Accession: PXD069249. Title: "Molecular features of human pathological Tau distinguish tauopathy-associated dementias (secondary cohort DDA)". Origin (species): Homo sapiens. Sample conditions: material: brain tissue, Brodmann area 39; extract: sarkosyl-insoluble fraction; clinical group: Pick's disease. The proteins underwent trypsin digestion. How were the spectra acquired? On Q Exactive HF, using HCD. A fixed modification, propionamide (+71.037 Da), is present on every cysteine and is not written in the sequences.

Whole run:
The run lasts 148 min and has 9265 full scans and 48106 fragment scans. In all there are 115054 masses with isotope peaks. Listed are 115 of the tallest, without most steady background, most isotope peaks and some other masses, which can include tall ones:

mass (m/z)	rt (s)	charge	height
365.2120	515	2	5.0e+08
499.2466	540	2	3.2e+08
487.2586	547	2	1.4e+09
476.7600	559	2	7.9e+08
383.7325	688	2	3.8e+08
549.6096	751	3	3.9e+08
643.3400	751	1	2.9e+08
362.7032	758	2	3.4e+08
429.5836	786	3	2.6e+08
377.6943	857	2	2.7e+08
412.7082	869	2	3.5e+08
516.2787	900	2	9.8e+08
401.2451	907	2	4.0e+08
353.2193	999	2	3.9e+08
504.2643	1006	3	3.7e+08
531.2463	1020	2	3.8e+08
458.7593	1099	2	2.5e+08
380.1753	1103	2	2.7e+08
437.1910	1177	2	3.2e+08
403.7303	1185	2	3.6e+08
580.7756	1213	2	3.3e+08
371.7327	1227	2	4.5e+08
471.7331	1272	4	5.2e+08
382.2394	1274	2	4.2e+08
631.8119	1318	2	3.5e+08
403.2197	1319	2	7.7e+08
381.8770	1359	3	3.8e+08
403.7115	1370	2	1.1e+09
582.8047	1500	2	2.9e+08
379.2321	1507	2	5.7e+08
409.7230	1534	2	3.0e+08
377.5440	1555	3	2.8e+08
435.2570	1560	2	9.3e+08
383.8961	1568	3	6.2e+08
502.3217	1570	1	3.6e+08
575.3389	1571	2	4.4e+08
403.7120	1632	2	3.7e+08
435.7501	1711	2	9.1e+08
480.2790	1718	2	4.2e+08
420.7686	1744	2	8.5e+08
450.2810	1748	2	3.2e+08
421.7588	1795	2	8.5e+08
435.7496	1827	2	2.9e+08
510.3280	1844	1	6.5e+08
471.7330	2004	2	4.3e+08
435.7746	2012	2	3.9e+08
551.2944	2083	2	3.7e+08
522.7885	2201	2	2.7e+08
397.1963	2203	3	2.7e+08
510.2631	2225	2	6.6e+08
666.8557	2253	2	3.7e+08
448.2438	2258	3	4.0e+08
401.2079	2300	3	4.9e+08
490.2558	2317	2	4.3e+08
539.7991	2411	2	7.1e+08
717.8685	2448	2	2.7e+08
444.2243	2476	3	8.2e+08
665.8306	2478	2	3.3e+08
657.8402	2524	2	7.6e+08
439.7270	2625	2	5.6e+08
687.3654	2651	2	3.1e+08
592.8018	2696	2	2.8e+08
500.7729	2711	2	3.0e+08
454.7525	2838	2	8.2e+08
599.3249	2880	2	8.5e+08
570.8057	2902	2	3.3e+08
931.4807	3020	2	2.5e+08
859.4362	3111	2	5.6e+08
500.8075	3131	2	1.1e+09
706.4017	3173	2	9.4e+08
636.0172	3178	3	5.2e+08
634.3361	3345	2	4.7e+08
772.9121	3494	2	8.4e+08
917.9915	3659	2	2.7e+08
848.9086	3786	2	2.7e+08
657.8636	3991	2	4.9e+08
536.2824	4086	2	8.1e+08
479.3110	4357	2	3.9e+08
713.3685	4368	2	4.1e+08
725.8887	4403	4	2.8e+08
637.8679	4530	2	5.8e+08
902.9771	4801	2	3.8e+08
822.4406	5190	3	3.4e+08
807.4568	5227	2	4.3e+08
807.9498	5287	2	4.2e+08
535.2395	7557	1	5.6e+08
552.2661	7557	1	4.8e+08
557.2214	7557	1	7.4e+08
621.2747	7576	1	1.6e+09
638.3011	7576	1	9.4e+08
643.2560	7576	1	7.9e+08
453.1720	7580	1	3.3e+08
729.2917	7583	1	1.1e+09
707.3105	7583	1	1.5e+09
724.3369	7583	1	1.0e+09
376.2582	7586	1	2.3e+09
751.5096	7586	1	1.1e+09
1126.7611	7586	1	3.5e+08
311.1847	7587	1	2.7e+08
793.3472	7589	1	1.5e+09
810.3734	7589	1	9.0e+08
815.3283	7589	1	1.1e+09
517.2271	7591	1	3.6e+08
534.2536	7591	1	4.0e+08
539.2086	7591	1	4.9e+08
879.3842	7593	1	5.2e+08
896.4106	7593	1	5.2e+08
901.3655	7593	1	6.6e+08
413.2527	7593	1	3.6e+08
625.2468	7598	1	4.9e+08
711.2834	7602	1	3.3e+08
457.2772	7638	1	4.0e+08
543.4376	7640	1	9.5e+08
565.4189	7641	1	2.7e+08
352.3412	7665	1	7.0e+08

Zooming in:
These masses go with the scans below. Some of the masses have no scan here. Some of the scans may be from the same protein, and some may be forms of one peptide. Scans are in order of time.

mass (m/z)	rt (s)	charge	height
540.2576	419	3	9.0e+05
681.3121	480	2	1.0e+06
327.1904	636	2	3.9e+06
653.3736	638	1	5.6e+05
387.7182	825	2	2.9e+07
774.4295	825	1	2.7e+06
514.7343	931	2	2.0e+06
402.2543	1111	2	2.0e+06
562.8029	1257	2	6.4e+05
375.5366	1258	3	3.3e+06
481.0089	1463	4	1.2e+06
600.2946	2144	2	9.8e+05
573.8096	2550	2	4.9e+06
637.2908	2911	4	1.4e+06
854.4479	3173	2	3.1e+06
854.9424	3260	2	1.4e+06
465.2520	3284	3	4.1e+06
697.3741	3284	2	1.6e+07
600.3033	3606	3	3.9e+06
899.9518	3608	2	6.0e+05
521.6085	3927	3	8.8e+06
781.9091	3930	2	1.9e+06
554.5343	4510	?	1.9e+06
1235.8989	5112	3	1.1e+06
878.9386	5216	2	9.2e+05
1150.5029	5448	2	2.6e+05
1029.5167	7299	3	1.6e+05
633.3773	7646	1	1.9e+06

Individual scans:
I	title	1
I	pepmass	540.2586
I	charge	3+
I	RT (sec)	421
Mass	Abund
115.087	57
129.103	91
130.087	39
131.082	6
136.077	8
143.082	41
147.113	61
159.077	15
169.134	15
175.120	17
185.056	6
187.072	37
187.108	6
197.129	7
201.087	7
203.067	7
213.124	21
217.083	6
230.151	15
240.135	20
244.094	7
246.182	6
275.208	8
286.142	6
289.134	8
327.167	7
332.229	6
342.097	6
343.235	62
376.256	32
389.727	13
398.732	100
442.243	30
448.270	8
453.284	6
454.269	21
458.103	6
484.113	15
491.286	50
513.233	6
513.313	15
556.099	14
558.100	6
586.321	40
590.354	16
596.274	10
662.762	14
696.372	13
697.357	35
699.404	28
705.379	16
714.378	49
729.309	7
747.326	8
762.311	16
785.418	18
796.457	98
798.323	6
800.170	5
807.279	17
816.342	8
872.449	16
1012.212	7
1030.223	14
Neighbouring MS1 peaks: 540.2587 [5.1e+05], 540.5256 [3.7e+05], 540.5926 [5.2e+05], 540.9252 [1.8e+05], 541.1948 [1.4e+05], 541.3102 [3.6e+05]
Peptide matches: {"EKGSETDSAQDQPVK": "99%"}
Labelled peaks: y1-H2O = 129.103 | y1-NH3 = 130.087 | y1 = 147.113 | a2 = 230.151 | b2-H2O = 240.135 | y2 = 246.182 | y3 = 343.235 | y4-H2O = 453.284 | y4-NH3 = 454.269 | b5-H2O = 513.233 | y5 = 586.321 | y6-H2O = 696.372 | y6-NH3 = 697.357 | y6 = 714.378 | b7-H2O = 729.309 | y7 = 785.418 | b8-H2O = 816.342 | y8 = 872.449

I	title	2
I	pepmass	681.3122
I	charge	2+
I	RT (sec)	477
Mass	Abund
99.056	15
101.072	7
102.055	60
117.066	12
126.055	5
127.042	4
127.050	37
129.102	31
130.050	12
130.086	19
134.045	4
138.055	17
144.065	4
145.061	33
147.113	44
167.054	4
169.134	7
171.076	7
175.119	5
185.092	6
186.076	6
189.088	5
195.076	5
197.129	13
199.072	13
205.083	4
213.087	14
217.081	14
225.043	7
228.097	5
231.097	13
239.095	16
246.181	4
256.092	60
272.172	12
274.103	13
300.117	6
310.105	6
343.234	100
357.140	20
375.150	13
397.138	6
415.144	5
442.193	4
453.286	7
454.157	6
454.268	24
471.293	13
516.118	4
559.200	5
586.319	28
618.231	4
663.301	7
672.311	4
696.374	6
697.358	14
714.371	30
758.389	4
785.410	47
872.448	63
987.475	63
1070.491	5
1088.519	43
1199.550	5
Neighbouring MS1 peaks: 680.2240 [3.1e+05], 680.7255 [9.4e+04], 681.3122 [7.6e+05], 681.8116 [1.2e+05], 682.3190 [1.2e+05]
Compared with scan 1, the neutral mass is about 257.14 Da lighter. The peaks in common include scan 1's y1, y2, y3, y5, y6, y7 and y8.
Peptide matches: {"GSETDSAQDQPVK": "99%"}
Labelled peaks: imm(Q) = 101.072 | imm(E) = 102.055 | a2 = 117.066 | b2-H2O = 127.050 | y1-H2O = 129.102 | y1-NH3 = 130.086 | b2 = 145.061 | y1 = 147.113 | int. PV-CO = 169.134 | int. SE-CO = 189.088 | int. PV = 197.129 | int. SE-H2O = 199.072 | int. ET-H2O = 213.087 | int. SE = 217.081 | int. ET = 231.097 | y2 = 246.181 | b3-H2O = 256.092 | b3 = 274.103 | y3 = 343.234 | b4-H2O = 357.140 | b4 = 375.150 | y4-NH3 = 454.268 | y4 = 471.293 | b6-H2O = 559.200 | y5 = 586.319 | prec-H2O++ = 672.311 | y6-H2O = 696.374 | y6-NH3 = 697.358 | y6 = 714.371 | y7 = 785.410 | y8 = 872.448 | y9 = 987.475 | y10 = 1088.519 | y11-H2O = 1199.550

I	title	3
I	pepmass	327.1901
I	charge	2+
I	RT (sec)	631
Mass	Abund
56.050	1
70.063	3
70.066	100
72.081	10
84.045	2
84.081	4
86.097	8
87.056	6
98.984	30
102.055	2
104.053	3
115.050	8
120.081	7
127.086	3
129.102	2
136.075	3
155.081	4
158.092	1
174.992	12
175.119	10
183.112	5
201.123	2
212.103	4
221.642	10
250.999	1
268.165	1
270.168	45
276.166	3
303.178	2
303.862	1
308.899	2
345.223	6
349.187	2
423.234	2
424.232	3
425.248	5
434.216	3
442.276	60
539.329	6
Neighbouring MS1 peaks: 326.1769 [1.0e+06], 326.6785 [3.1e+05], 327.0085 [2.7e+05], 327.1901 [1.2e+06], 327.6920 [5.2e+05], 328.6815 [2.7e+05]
Peptide matches: {"GGPPGLR": "90%"}
Labelled peaks: imm(P) = 70.066 | imm(L/I) = 86.097 | a2 = 87.056 | b2 = 115.050 | int. GP-CO = 127.086 | int. GP = 155.081 | y1-NH3 = 158.092 | y1 = 175.119 | b3 = 212.103 | y4++ = 221.642 | int. PGL = 268.165 | y5++ = 270.168 | y3 = 345.223 | y4-NH3 = 425.248 | y4 = 442.276 | y5 = 539.329

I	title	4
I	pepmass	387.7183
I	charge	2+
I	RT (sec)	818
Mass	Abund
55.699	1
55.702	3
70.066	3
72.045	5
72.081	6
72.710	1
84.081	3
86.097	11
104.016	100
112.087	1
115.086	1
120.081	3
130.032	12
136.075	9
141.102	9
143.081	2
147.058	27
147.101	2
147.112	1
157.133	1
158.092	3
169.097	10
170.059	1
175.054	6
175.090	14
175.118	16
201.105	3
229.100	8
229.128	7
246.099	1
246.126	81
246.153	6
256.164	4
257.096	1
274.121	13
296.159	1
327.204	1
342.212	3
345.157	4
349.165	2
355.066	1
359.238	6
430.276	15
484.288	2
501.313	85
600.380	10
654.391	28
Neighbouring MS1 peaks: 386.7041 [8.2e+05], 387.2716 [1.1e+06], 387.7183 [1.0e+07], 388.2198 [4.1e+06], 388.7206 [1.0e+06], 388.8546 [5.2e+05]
Peptide matches: {"CVAALAR": "99%"}
Labelled peaks: imm(V) = 72.081 | imm(L/I) = 86.097 | imm(R-NH3) = 112.087 | int. AA-CO = 115.086 | int. AA = 143.081 | a1 = 147.058 | y1-NH3 = 158.092 | y1 = 175.118 | y2-NH3 = 229.128 | a2 = 246.126 | y2 = 246.153 | int. AAL = 256.164 | b2 = 274.121 | int. AALA = 327.204 | y3-NH3 = 342.212 | b3 = 345.157 | y3 = 359.238 | y4 = 430.276 | y5-NH3 = 484.288 | y5 = 501.313 | y6 = 600.380

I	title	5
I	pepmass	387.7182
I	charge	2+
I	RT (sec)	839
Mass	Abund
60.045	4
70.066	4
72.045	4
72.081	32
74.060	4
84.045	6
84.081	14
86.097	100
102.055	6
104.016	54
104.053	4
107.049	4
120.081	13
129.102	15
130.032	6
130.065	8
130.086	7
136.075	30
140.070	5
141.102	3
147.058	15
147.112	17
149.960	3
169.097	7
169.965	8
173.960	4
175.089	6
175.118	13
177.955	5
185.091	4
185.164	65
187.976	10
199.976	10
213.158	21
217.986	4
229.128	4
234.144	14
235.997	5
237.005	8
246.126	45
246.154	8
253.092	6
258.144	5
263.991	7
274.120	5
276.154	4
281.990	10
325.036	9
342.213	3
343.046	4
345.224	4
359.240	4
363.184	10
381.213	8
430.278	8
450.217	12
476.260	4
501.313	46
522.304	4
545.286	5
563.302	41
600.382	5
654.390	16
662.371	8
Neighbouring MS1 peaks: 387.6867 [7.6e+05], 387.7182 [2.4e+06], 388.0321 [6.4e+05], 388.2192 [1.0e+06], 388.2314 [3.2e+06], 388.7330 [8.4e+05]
Same precursor as scan 4 and at about the same time. Shared peaks include scan 4's b2, y1, y2, y3, y4, y5 and y6.
Peptide matches: {"CVAALAR": "99%"}
Labelled peaks: imm(V) = 72.081 | imm(L/I) = 86.097 | a1 = 147.058 | y1 = 175.118 | y2-NH3 = 229.128 | a2 = 246.126 | y2 = 246.154 | b2 = 274.120 | y3-NH3 = 342.213 | y3 = 359.240 | y4 = 430.278 | y5 = 501.313 | y6 = 600.382

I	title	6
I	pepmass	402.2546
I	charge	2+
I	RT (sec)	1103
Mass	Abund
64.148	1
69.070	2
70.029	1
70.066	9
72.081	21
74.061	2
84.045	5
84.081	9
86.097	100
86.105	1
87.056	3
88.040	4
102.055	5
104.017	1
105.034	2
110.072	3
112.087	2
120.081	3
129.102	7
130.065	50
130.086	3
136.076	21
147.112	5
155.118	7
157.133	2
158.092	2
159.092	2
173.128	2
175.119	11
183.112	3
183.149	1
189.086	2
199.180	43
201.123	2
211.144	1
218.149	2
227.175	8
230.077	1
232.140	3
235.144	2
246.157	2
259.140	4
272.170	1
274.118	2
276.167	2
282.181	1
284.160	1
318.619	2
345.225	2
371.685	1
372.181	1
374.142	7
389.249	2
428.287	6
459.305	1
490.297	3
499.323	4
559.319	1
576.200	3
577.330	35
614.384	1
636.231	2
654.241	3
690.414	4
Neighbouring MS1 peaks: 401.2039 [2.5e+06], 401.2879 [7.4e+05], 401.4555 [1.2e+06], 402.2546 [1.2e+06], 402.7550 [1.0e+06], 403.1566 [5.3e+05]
Peptide matches: {"IISTITR": "98%"}
Labelled peaks: imm(T) = 74.061 | imm(L/I) = 86.097 | imm(R-NH3) = 112.087 | y1-NH3 = 158.092 | int. IS-CO = 173.128 | y1 = 175.119 | int. IS-H2O = 183.112 | int. ST = 189.086 | a2 = 199.180 | int. IS = 201.123 | b2 = 227.175 | y2-NH3 = 259.140 | y2 = 276.167 | y3 = 389.249 | y4 = 490.297 | y5-H2O = 559.319 | y5 = 577.330 | y6 = 690.414

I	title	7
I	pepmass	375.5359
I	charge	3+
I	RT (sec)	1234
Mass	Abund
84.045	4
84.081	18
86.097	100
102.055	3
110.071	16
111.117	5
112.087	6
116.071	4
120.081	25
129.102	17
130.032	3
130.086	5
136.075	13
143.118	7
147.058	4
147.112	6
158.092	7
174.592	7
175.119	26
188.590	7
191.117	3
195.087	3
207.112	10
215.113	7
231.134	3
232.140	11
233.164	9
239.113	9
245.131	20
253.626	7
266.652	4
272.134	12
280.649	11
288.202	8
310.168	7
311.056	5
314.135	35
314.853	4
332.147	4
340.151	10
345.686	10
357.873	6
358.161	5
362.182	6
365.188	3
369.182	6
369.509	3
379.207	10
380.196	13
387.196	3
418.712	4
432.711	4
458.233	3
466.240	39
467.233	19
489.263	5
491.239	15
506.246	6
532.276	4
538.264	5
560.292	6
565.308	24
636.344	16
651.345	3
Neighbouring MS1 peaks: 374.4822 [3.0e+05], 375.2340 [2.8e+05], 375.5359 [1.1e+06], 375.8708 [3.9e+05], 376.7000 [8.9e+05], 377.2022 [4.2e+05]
Peptide matches: {"HTHLAVSFGR": "99%"}
Labelled peaks: imm(L/I) = 86.097 | imm(H) = 110.071 | imm(R-NH3) = 112.087 | imm(F) = 120.081 | y1-NH3 = 158.092 | y1 = 175.119 | b3++ = 188.590 | y2-NH3 = 215.113 | y2 = 232.140 | b2 = 239.113 | b4++ = 245.131 | b5++ = 280.649 | b3-H2O = 358.161 | y3-NH3 = 362.182 | y3 = 379.207 | y4 = 466.240 | b5 = 560.292 | y5 = 565.308 | y6 = 636.344

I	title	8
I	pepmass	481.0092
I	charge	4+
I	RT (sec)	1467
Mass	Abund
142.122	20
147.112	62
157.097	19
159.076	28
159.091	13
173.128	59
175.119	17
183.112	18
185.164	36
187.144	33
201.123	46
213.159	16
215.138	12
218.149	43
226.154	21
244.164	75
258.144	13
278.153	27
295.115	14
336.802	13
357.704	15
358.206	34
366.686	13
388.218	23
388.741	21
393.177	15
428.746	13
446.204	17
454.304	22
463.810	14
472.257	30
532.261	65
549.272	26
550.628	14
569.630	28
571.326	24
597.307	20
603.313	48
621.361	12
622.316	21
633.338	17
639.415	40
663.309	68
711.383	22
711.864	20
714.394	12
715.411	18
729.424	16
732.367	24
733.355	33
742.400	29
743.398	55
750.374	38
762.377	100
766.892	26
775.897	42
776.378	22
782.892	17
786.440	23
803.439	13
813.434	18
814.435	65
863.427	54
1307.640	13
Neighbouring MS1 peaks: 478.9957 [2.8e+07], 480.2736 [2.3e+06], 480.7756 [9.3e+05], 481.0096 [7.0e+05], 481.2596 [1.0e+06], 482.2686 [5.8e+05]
Peptide matches: {"ITGVEDKESWHGKPLPK": "99%"}
Labelled peaks: y1 = 147.112 | imm(W) = 159.091 | a2 = 187.144 | b2 = 215.138 | y2-H2O = 226.154 | y2 = 244.164 | int. TGV = 258.144 | y7++ = 388.741 | y4 = 454.304 | y14+++ = 550.628 | y15+++ = 569.630 | y16+++ = 603.313 | y6 = 639.415 | y12++ = 711.383 | b7 = 743.398 | y13-H2O++ = 766.892 | y13++ = 775.897 | b14++ = 782.892

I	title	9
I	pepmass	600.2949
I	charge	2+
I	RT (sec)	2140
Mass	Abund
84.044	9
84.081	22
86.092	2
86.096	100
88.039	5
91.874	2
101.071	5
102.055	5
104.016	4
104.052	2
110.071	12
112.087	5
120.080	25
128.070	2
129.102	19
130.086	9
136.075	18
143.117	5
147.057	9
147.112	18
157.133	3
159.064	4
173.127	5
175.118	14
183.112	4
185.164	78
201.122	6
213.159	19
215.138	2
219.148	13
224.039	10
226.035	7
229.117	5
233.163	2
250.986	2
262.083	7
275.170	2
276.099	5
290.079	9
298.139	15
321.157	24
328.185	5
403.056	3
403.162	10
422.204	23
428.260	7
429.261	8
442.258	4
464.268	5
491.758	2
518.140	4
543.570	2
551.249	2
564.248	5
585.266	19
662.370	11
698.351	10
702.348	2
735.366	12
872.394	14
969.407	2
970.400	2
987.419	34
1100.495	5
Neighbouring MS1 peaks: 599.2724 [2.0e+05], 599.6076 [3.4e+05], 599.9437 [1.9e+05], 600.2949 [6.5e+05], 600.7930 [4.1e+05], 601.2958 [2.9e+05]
Peptide matches: {"VIDCLYTCK": "99%"}
Labelled peaks: imm(K-NH3) = 84.081 | imm(L/I) = 86.096 | imm(D) = 88.039 | y1-H2O = 129.102 | y1-NH3 = 130.086 | imm(Y) = 136.075 | y1 = 147.112 | a2 = 185.164 | int. ID-CO = 201.122 | b2 = 213.159 | int. ID = 229.117 | int. DC-CO = 262.083 | int. TC = 276.099 | int. DC = 290.079 | y2 = 321.157 | b3 = 328.185 | int. IDC = 403.162 | y3 = 422.204 | y4 = 585.266 | y5 = 698.351 | y6 = 872.394 | y7-H2O = 969.407 | y7-NH3 = 970.400 | y7 = 987.419 | y8 = 1100.495

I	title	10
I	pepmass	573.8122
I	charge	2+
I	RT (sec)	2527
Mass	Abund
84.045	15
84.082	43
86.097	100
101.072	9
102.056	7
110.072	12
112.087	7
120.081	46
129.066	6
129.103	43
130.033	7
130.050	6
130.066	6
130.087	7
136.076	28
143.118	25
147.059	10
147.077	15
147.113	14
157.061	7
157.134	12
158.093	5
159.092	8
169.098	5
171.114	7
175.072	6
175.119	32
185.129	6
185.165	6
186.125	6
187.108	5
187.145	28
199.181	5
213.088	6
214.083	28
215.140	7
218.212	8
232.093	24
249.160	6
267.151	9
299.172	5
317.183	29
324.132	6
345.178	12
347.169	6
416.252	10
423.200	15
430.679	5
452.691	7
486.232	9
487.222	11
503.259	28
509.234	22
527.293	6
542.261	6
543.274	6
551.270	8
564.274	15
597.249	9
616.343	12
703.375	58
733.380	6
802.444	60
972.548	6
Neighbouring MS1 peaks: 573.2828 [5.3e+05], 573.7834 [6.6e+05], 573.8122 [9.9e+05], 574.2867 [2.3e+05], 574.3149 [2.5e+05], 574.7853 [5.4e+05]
Peptide matches: {"SSGIVSLGVGDR": "99%"}
Labelled peaks: imm(L/I) = 86.097 | imm(R-NH3) = 112.087 | int. GI-CO = 143.118 | a2 = 147.077 | b2-H2O = 157.061 | y1-NH3 = 158.093 | int. VS-H2O = 169.098 | int. GI = 171.114 | b2 = 175.072 | y1 = 175.119 | int. VS = 187.108 | b3-H2O = 214.083 | b3 = 232.093 | a4 = 317.183 | b4 = 345.178 | y3 = 347.169 | y5-NH3 = 486.232 | y5 = 503.259 | y6 = 616.343 | y7 = 703.375 | y8 = 802.444 | y10 = 972.548

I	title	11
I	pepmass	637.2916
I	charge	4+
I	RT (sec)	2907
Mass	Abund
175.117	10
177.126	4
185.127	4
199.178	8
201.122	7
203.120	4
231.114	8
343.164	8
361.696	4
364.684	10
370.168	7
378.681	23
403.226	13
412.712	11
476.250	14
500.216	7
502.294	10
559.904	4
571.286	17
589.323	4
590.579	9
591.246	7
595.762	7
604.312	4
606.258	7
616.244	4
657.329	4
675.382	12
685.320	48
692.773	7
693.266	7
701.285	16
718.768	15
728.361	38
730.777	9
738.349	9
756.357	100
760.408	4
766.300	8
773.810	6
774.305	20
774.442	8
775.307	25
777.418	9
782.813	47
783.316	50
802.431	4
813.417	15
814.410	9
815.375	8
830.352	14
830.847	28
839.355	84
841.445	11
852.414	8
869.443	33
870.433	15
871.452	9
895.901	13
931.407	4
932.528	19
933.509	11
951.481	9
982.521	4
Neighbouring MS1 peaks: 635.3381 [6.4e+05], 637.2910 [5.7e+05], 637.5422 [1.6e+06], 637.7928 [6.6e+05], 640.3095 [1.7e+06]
Peptide matches: {"TSRPENAIIYNNNEDFQVGQAK, carrying a calcium ion in place of two protons (+37.947 Da) at an undetermined site": "40%"}
Labelled peaks: int. AI = 185.127 | y2-NH3 = 201.122 | b6++ = 343.164 | b7-NH3++ = 370.168 | b7++ = 378.681 | y4 = 403.226 | y5 = 502.294 | a6 = 657.329 | b6 = 685.320 | y12-NH3++ = 692.773 | y12++ = 701.285 | a7 = 728.361 | b7-H2O = 738.349 | b7 = 756.357 | y13-H2O++ = 773.810 | y13-NH3++ = 774.305 | y7 = 777.418 | y13++ = 782.813 | y13++ M+1 = 783.316 | y14-H2O++ = 830.352 | y14-NH3++ = 830.847 | y14++ = 839.355 | a8 = 841.445 | b8-NH3 = 852.414 | b8 = 869.443 | y15++ = 895.901 | y16++ = 931.407 | b9 = 982.521

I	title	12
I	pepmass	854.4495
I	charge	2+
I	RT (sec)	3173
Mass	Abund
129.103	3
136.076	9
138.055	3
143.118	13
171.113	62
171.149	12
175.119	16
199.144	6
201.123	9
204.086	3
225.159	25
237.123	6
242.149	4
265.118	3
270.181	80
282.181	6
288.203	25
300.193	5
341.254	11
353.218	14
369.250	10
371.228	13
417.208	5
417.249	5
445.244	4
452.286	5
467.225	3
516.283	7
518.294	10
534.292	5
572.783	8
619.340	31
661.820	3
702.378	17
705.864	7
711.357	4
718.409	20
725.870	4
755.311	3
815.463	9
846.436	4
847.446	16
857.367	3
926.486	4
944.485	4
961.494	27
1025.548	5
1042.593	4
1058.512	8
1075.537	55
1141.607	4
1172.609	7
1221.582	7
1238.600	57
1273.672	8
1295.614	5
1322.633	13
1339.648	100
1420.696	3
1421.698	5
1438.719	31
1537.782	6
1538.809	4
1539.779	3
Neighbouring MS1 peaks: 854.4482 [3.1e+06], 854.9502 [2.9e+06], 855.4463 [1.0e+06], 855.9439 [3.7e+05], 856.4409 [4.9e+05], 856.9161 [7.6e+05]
Peptide matches: {"VAVVTYNNEVTTEIR": "99%"}
Labelled peaks: imm(Y) = 136.076 | a2 = 143.118 | b2 = 171.113 | int. VV-CO = 171.149 | y1 = 175.119 | int. VV = 199.144 | int. VT = 201.123 | int. TY-CO = 237.123 | int. TY = 265.118 | b3 = 270.181 | int. VVT-H2O = 282.181 | y2 = 288.203 | int. VVT = 300.193 | a4 = 341.254 | b4 = 369.250 | int. AVVT = 371.228 | y3 = 417.249 | b5-H2O = 452.286 | y4 = 518.294 | y5 = 619.340 | y11-NH3++ = 661.820 | y6 = 718.409 | y7 = 847.446 | y8 = 961.494 | y9-NH3 = 1058.512 | y9 = 1075.537 | y10-NH3 = 1221.582 | y10 = 1238.600 | y11-NH3 = 1322.633 | y11 = 1339.648 | b13 = 1420.696 | y12-NH3 = 1421.698 | y12 = 1438.719 | y13 = 1537.782

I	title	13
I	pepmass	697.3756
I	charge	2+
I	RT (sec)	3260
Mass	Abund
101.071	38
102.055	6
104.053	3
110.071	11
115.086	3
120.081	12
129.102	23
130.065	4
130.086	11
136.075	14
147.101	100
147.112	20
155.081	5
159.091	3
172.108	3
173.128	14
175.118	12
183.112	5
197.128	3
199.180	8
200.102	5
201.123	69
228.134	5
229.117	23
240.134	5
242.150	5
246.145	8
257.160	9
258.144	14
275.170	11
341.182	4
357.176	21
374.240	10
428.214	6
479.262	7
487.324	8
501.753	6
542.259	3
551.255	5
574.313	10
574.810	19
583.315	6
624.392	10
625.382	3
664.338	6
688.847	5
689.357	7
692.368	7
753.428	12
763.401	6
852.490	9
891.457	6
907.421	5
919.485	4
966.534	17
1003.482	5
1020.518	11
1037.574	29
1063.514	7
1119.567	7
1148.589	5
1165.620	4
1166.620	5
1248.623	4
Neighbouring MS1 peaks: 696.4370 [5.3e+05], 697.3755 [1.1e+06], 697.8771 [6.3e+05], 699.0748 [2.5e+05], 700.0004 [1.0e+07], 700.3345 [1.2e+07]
Peptide matches: {"DLQANVEHLVQK": "99%"}
Labelled peaks: imm(Q) = 101.071 | imm(E) = 102.055 | imm(H) = 110.071 | y1-H2O = 129.102 | y1-NH3 = 130.086 | y1 = 147.112 | int. QA-CO = 172.108 | int. QA = 200.102 | a2 = 201.123 | int. VQ = 228.134 | b2 = 229.117 | int. LQ = 242.150 | y2-H2O = 257.160 | y2-NH3 = 258.144 | y2 = 275.170 | b3 = 357.176 | y3 = 374.240 | b4 = 428.214 | int. VEHL = 479.262 | y4 = 487.324 | b9-H2O++ = 501.753 | b5 = 542.259 | y10-H2O++ = 574.313 | y10-NH3++ = 574.810 | y10++ = 583.315 | y6 = 753.428 | y7 = 852.490 | b8 = 907.421 | y8 = 966.534 | b9-NH3 = 1003.482 | b9 = 1020.518 | y9 = 1037.574 | b10 = 1119.567 | y10-NH3 = 1148.589 | y10 = 1165.620 | y10 M+1 = 1166.620

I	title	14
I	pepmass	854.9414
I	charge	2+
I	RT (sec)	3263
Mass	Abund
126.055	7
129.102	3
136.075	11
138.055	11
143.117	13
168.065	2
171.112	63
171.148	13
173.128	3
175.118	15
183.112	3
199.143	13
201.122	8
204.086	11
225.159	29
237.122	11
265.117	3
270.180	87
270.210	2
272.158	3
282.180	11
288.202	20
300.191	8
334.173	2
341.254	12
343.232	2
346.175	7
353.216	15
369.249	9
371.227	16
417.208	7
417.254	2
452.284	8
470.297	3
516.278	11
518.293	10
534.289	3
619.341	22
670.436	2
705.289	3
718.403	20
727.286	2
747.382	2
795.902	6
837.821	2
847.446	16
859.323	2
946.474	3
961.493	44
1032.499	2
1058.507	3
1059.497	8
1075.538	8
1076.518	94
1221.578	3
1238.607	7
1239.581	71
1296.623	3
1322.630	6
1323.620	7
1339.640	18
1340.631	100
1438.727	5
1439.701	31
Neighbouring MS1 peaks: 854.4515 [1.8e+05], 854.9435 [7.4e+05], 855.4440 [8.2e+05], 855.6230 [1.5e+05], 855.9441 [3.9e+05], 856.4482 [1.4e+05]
Compared with scan 12, this peptide measures about 0.98 Da heavier. Shared peaks include scan 12's b4, y1, y2, y4, y5, y6, y7 and y8. Moved by the same mass: that scan's y9 to 1076.518, y10 to 1239.581, y11 to 1340.631, y12 to 1439.701.
Peptide matches: {"VAVVTYN[Deamidated]NEVTTEIR": "98%"}
Labelled peaks: imm(Y) = 136.075 | a2 = 143.117 | b2 = 171.112 | int. VV-CO = 171.148 | int. VT-CO = 173.128 | y1 = 175.118 | int. VT-H2O = 183.112 | int. VV = 199.143 | int. VT = 201.122 | int. TY-CO = 237.122 | int. TY = 265.117 | b3 = 270.180 | int. VVT-H2O = 282.180 | y2 = 288.202 | int. VVT = 300.191 | a4 = 341.254 | b4 = 369.249 | int. AVVT = 371.227 | b5-H2O = 452.284 | b5 = 470.297 | y4 = 518.293 | y5 = 619.341 | y6 = 718.403 | y7 = 847.446 | y8 = 961.493 | y9-H2O = 1058.507 | y9-NH3 = 1059.497 | y9 = 1076.518 | y10-H2O = 1221.578 | y10 = 1239.581 | y11-H2O = 1322.630 | y11 = 1340.631 | y12 = 1439.701

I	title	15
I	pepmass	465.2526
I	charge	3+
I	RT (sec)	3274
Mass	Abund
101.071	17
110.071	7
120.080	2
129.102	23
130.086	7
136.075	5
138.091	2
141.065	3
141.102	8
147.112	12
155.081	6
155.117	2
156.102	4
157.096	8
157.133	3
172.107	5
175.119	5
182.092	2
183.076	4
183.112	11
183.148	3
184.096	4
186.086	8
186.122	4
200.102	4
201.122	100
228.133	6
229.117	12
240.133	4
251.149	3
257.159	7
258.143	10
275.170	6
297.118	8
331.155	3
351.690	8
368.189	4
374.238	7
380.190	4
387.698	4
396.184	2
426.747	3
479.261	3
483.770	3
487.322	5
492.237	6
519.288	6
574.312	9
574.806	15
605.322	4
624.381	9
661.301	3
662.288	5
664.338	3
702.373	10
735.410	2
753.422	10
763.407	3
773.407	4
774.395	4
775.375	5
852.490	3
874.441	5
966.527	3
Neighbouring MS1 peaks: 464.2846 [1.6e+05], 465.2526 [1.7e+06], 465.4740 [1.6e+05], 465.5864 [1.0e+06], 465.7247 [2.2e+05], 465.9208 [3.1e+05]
Same neutral mass as scan 13, in a different charge state and at about the same time. Recurring here: scan 13's b2, y1, y2, y3, y4, y6, y7 and y8.
Peptide matches: {"DLQANVEHLVQK": "99%"}
Labelled peaks: imm(Q) = 101.071 | imm(H) = 110.071 | y1-H2O = 129.102 | y1-NH3 = 130.086 | y2++ = 138.091 | y1 = 147.112 | int. QA-CO = 172.107 | int. AN = 186.086 | int. QA = 200.102 | a2 = 201.122 | int. VQ = 228.133 | b2 = 229.117 | int. HL = 251.149 | y2-H2O = 257.159 | y2-NH3 = 258.143 | y2 = 275.170 | y3 = 374.238 | int. EHL = 380.190 | y7++ = 426.747 | int. VEHL = 479.261 | y8++ = 483.770 | y4 = 487.322 | y9++ = 519.288 | y10-H2O++ = 574.312 | y10-NH3++ = 574.806 | y5 = 624.381 | y6-H2O = 735.410 | y6 = 753.422 | y7 = 852.490 | y8 = 966.527

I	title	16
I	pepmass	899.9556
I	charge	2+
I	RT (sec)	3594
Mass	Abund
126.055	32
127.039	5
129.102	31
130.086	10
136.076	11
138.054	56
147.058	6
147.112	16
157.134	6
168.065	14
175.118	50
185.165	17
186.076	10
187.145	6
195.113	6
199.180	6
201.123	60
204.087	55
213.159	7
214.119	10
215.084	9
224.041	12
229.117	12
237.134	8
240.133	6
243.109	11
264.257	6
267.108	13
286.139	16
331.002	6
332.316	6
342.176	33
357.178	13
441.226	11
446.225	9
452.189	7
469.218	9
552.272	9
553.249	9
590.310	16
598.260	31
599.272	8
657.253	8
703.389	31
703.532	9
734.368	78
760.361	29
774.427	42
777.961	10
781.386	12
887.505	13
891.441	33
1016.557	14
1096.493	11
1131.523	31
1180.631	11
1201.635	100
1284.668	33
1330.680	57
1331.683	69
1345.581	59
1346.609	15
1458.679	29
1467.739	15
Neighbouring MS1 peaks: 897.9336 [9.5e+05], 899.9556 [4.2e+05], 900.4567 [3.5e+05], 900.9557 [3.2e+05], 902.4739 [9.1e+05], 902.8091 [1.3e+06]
Peptide matches: {"MTVHEGQELALGCLAR": "90%"}
Labelled peaks: y1 = 175.118 | b2-H2O = 215.084 | a4 = 441.226 | int. HEGQ = 452.189 | b4 = 469.218 | y5 = 590.310 | b5 = 598.260 | y6 = 703.389 | y13++ = 734.368 | y7 = 774.427 | y8 = 887.505 | prec-NH3++ = 891.441 | y9 = 1016.557 | b10 = 1096.493 | y11 = 1201.635 | y12 = 1330.680 | y12 M+1 = 1331.683 | y13 = 1467.739

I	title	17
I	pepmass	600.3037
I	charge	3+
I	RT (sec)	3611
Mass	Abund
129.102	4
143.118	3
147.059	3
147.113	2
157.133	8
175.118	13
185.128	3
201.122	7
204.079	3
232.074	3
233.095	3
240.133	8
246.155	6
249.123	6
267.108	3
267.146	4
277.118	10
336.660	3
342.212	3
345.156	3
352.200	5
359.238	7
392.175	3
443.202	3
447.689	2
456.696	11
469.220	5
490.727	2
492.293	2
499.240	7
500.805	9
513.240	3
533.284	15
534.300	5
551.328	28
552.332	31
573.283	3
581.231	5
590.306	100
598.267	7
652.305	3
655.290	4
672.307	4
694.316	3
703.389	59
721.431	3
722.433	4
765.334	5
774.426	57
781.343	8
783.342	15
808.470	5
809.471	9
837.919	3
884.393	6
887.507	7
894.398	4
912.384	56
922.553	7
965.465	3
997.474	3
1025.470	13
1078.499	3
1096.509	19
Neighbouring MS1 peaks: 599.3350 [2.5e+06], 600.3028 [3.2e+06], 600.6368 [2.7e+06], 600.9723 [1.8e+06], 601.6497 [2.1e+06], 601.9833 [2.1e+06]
Same neutral mass as scan 16, at another charge and at about the same time. The peaks in common include that scan's b4, b5, b10, y1, y5, y6, y7 and y8.
Peptide matches: {"MTVHEGQELALGCLAR": "99%"}
Labelled peaks: int. LA-CO = 157.133 | y1 = 175.118 | int. LA = 185.128 | int. TV = 201.122 | int. GC-CO = 204.079 | int. GC = 232.074 | b2 = 233.095 | y2 = 246.155 | int. HE = 267.108 | y4++ = 267.146 | y3-NH3 = 342.212 | int. LGC = 345.156 | y6++ = 352.200 | y3 = 359.238 | b7++ = 392.175 | b8-H2O++ = 447.689 | b8++ = 456.696 | b4 = 469.220 | b9++ = 513.240 | y4 = 533.284 | y5-NH3 = 573.283 | y5 = 590.306 | b5 = 598.267 | b6 = 655.290 | y6 = 703.389 | b7-H2O = 765.334 | y7 = 774.426 | b7 = 783.342 | a8 = 884.393 | y8 = 887.507 | b8 = 912.384 | a9 = 997.474 | b9 = 1025.470 | b10-H2O = 1078.499 | b10 = 1096.509

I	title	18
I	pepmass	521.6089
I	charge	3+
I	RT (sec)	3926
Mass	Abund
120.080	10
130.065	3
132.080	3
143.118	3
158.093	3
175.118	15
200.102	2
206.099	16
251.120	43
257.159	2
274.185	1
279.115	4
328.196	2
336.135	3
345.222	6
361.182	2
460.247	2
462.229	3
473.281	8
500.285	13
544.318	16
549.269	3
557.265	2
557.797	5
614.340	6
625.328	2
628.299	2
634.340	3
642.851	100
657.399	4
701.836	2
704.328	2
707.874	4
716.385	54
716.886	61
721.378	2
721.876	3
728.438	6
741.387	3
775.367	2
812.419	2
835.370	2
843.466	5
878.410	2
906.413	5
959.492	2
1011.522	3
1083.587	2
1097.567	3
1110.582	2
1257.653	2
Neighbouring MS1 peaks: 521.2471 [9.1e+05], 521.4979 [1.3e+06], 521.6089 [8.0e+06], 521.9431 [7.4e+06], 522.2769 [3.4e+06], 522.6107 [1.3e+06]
Peptide matches: {"MFGIDRDAIAQAVR": "99%"}
Labelled peaks: imm(F) = 120.080 | y1-NH3 = 158.093 | y1 = 175.118 | int. AQ = 200.102 | a2 = 251.120 | y2-NH3 = 257.159 | y2 = 274.185 | b2 = 279.115 | y3-NH3 = 328.196 | b3 = 336.135 | y3 = 345.222 | y4 = 473.281 | y9++ = 500.285 | y5 = 544.318 | y10++ = 557.797 | y11++ = 614.340 | y12-NH3++ = 634.340 | y12++ = 642.851 | y6 = 657.399 | y13-NH3++ = 707.874 | y13++ = 716.385 | y13++ M+1 = 716.886 | y7 = 728.438 | b7 = 835.370 | y8 = 843.466 | a8 = 878.410 | b8 = 906.413 | y10-NH3 = 1097.567

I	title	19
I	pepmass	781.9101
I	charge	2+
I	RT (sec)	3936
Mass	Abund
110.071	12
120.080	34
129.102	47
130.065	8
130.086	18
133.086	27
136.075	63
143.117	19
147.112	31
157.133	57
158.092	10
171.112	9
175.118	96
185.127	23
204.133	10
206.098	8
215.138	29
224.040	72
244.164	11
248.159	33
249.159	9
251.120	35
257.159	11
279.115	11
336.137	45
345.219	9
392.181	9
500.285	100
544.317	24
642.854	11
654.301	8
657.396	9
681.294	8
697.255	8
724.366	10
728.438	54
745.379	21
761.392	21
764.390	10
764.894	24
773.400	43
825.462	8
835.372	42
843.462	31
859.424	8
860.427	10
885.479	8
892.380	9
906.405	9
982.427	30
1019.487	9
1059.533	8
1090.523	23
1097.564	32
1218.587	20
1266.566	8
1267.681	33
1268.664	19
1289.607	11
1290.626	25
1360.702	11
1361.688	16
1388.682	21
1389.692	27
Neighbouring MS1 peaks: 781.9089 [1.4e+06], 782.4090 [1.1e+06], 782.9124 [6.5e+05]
The same neutral mass as scan 18, in a different charge state and at about the same time. The peaks in common include scan 18's y1, y3, y5, y6, y7, y8, y9++ and y12++.
Peptide matches: {"MFGIDRDAIAQAVR": "99%"}
Labelled peaks: imm(F) = 120.080 | int. GI-CO = 143.117 | int. AI-CO = 157.133 | y1-NH3 = 158.092 | int. GI = 171.112 | y1 = 175.118 | int. AI = 185.127 | a2 = 251.120 | y2-NH3 = 257.159 | b2 = 279.115 | b3 = 336.137 | y3 = 345.219 | y9++ = 500.285 | y5 = 544.317 | y12++ = 642.854 | y6 = 657.396 | y7 = 728.438 | prec-NH3++ = 773.400 | y8-H2O = 825.462 | b7 = 835.372 | y8 = 843.462 | b8 = 906.405 | b9 = 1019.487 | b10 = 1090.523 | y10-NH3 = 1097.564 | b11 = 1218.587 | y12-NH3 = 1267.681 | b12 = 1289.607 | a13 = 1360.702 | b13 = 1388.682 | b13 M+1 = 1389.692

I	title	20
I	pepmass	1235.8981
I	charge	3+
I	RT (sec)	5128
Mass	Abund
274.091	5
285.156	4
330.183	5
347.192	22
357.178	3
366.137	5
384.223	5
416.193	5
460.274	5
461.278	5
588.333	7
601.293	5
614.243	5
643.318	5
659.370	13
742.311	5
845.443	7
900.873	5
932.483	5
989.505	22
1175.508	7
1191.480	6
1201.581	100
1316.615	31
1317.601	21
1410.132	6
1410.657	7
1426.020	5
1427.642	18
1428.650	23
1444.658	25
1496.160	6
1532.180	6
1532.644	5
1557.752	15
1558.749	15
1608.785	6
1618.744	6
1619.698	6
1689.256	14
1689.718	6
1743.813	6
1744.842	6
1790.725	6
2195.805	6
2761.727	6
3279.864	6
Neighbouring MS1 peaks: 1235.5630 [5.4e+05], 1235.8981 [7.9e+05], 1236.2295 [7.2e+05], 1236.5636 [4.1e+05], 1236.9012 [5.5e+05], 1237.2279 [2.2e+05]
Peptide matches: {"MVVGGAQAGDAGTYHCTAAEWIQDPDGSWAQIAEK with an M+1 precursor": "90%"}
Labelled peaks: int. VGGA = 285.156 | b3 = 330.183 | y3 = 347.192 | int. IQD = 357.178 | int. AQIA = 384.223 | y4 = 460.274 | y5 = 588.333 | y11++ = 601.293 | b7 = 643.318 | y6 = 659.370 | y7 = 845.443 | y8 = 932.483 | y9 = 989.505 | y11 = 1201.581 | y12 = 1316.615 | y25++ = 1410.132 | y13-NH3 = 1427.642 | y13-NH3 M+1 = 1428.650 | y13 = 1444.658 | y27++ = 1496.160 | y14 = 1557.752 | y14 M+1 = 1558.749 | y15 = 1743.813

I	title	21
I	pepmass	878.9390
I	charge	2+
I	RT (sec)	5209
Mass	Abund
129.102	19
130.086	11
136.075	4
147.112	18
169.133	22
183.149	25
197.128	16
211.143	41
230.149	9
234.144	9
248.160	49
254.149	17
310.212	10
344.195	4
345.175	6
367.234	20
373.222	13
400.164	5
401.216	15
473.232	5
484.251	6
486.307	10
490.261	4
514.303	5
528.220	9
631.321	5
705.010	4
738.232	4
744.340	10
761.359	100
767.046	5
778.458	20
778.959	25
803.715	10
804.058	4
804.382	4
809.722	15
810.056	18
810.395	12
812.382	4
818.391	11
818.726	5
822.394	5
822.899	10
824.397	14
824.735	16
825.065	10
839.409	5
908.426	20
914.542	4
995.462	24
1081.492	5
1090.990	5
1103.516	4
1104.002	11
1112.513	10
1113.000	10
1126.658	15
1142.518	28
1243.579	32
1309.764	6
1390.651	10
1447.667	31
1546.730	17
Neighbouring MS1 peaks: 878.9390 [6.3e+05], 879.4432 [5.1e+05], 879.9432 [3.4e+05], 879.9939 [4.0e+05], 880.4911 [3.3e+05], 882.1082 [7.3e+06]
Peptide matches: {"LPVGFTFSFPCQQSK": "99%"}
Labelled peaks: y1-H2O = 129.102 | y1-NH3 = 130.086 | y1 = 147.112 | int. PV-CO = 169.133 | a2 = 183.149 | int. PV = 197.128 | b2 = 211.143 | y2 = 234.144 | int. PVG = 254.149 | b3 = 310.212 | y3-H2O = 344.195 | y3-NH3 = 345.175 | b4 = 367.234 | int. PCQ = 400.164 | int. PVGF = 401.216 | y4-NH3 = 473.232 | a5 = 486.307 | y4 = 490.261 | b5 = 514.303 | int. PCQQ = 528.220 | y6-NH3 = 744.340 | y6 = 761.359 | y14++ = 822.394 | y7 = 908.426 | y8 = 995.462 | y9 = 1142.518 | y10 = 1243.579 | y11 = 1390.651 | y12 = 1447.667 | y13 = 1546.730

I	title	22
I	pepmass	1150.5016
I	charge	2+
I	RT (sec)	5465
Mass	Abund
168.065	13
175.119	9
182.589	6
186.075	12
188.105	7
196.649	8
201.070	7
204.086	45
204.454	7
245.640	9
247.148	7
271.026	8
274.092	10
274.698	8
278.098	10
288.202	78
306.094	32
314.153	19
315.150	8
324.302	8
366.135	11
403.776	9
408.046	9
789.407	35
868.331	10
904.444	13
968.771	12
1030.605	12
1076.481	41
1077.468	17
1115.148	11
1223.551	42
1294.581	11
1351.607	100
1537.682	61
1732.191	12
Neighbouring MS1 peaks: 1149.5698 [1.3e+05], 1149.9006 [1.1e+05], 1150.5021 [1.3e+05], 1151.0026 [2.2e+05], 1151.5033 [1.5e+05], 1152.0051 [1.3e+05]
Peptide matches: {"MCINTEWGAFGDDGSLEDIR": "99%"}
Labelled peaks: y1 = 175.119 | a2 = 278.098 | y2 = 288.202 | b2 = 306.094 | y7 = 789.407 | y8 = 904.444 | y10 = 1076.481 | y11 = 1223.551 | y12 = 1294.581 | y13 = 1351.607 | y14 = 1537.682

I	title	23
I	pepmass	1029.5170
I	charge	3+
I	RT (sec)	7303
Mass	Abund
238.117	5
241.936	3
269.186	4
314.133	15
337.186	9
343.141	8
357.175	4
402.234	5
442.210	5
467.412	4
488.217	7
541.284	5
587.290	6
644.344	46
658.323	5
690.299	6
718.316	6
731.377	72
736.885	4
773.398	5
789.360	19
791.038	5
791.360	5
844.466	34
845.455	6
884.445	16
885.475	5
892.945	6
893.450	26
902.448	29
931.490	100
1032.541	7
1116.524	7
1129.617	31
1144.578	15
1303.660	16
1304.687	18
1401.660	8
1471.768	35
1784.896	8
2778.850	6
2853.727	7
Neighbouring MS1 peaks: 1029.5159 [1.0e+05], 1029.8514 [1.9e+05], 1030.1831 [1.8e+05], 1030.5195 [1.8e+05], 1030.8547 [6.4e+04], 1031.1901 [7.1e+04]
Peptide matches: {"MGVEAVMALLEGTPDTPACVVSLSGNQAVR": "90%"}
Labelled peaks: int. TPD = 314.133 | int. PAC = 343.141 | int. GVEA = 357.175 | int. PACV = 442.210 | b5 = 488.217 | b6 = 587.290 | y6 = 644.344 | b7 = 718.316 | y7 = 731.377 | b8 = 789.360 | y8 = 844.466 | b9-H2O = 884.445 | y17++ = 892.945 | b9 = 902.448 | y9 = 931.490 | y11 = 1129.617 | b11 = 1144.578 | y12 = 1303.660 | y14 = 1471.768 | y17 = 1784.896

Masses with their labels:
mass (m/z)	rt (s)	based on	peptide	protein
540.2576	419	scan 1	EKGSETDSAQDQPVK	NMT1
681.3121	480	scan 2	GSETDSAQDQPVK	NMT1
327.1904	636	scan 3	GGPPGLR	IGSF8
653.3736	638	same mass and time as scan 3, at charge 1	GGPPGLR	IGSF8
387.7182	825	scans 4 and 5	CVAALAR	ACOT7 (or a close relative)
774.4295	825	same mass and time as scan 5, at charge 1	CVAALAR	ACOT7 (or a close relative)
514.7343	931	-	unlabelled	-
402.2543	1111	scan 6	IISTITR	CLSTN1 (or a close relative)
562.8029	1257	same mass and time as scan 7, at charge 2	HTHLAVSFGR	IGSF8
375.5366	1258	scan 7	HTHLAVSFGR	IGSF8
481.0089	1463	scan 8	ITGVEDKESWHGKPLPK	TKT
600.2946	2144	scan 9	VIDCLYTCK	CLSTN1
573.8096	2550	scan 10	SSGIVSLGVGDR	COL6A3
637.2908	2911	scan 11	TSRPENAIIYNNNEDFQVGQAK plus a calcium ion in place of two protons (+37.947 Da), site not determined (only a guess)	TKT, if the peptide is right
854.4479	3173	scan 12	VAVVTYNNEVTTEIR	COL6A3
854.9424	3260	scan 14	VAVVTYN[Deamidated]NEVTTEIR	COL6A3
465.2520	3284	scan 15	DLQANVEHLVQK	PFKM
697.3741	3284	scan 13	DLQANVEHLVQK	PFKM
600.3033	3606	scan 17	MTVHEGQELALGCLAR	IGSF8
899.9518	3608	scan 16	MTVHEGQELALGCLAR	IGSF8
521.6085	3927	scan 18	MFGIDRDAIAQAVR	TKT
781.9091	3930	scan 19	MFGIDRDAIAQAVR	TKT
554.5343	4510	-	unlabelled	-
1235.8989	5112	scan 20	MVVGGAQAGDAGTYHCTAAEWIQDPDGSWAQIAEK with an M+1 precursor	IGSF8
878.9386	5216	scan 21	LPVGFTFSFPCQQSK	HK1
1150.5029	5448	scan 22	MCINTEWGAFGDDGSLEDIR	HK1
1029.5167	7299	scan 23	MGVEAVMALLEGTPDTPACVVSLSGNQAVR	PFKM
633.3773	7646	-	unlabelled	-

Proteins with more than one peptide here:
- Scans 1 and 2: 2 peptides of Glycylpeptide N-tetradecanoyltransferase 1 (NMT1, P30419). These scans cover residues 66-80 of its 496 residues.
- Scans 3, 7, 16, 17 and 20: 4 peptides of Immunoglobulin superfamily member 8 (IGSF8, Q969P0). These scans cover residues 174-189, 195-204, 255-289 and 468-474 of its 613 residues.
- Scans 6 and 9: 2 peptides of Calsyntenin-1 (CLSTN1, O94985). These scans cover residues 554-562 and 684-690 of its 981 residues. 1 of the peptides could also come from a close relative.
- Scans 8, 18 and 19: 2 peptides of Transketolase (TKT, P29401). These scans cover residues 248-264 and 604-617 of its 623 residues. Scan 11 may belong here too.
- Scans 10, 12 and 14: 2 peptides of Collagen alpha-3(VI) chain (COL6A3, P12111). These scans cover residues 1565-1576 and 2445-2459 of its 3177 residues.
- Scans 13, 15 and 23: 2 peptides of ATP-dependent 6-phosphofructokinase, muscle type (PFKM, P08237). These scans cover residues 316-345 and 604-615 of its 780 residues.
- Scans 21 and 22: 2 peptides of Hexokinase-1 (HK1, P19367). These scans cover residues 148-162 and 255-274 of its 917 residues.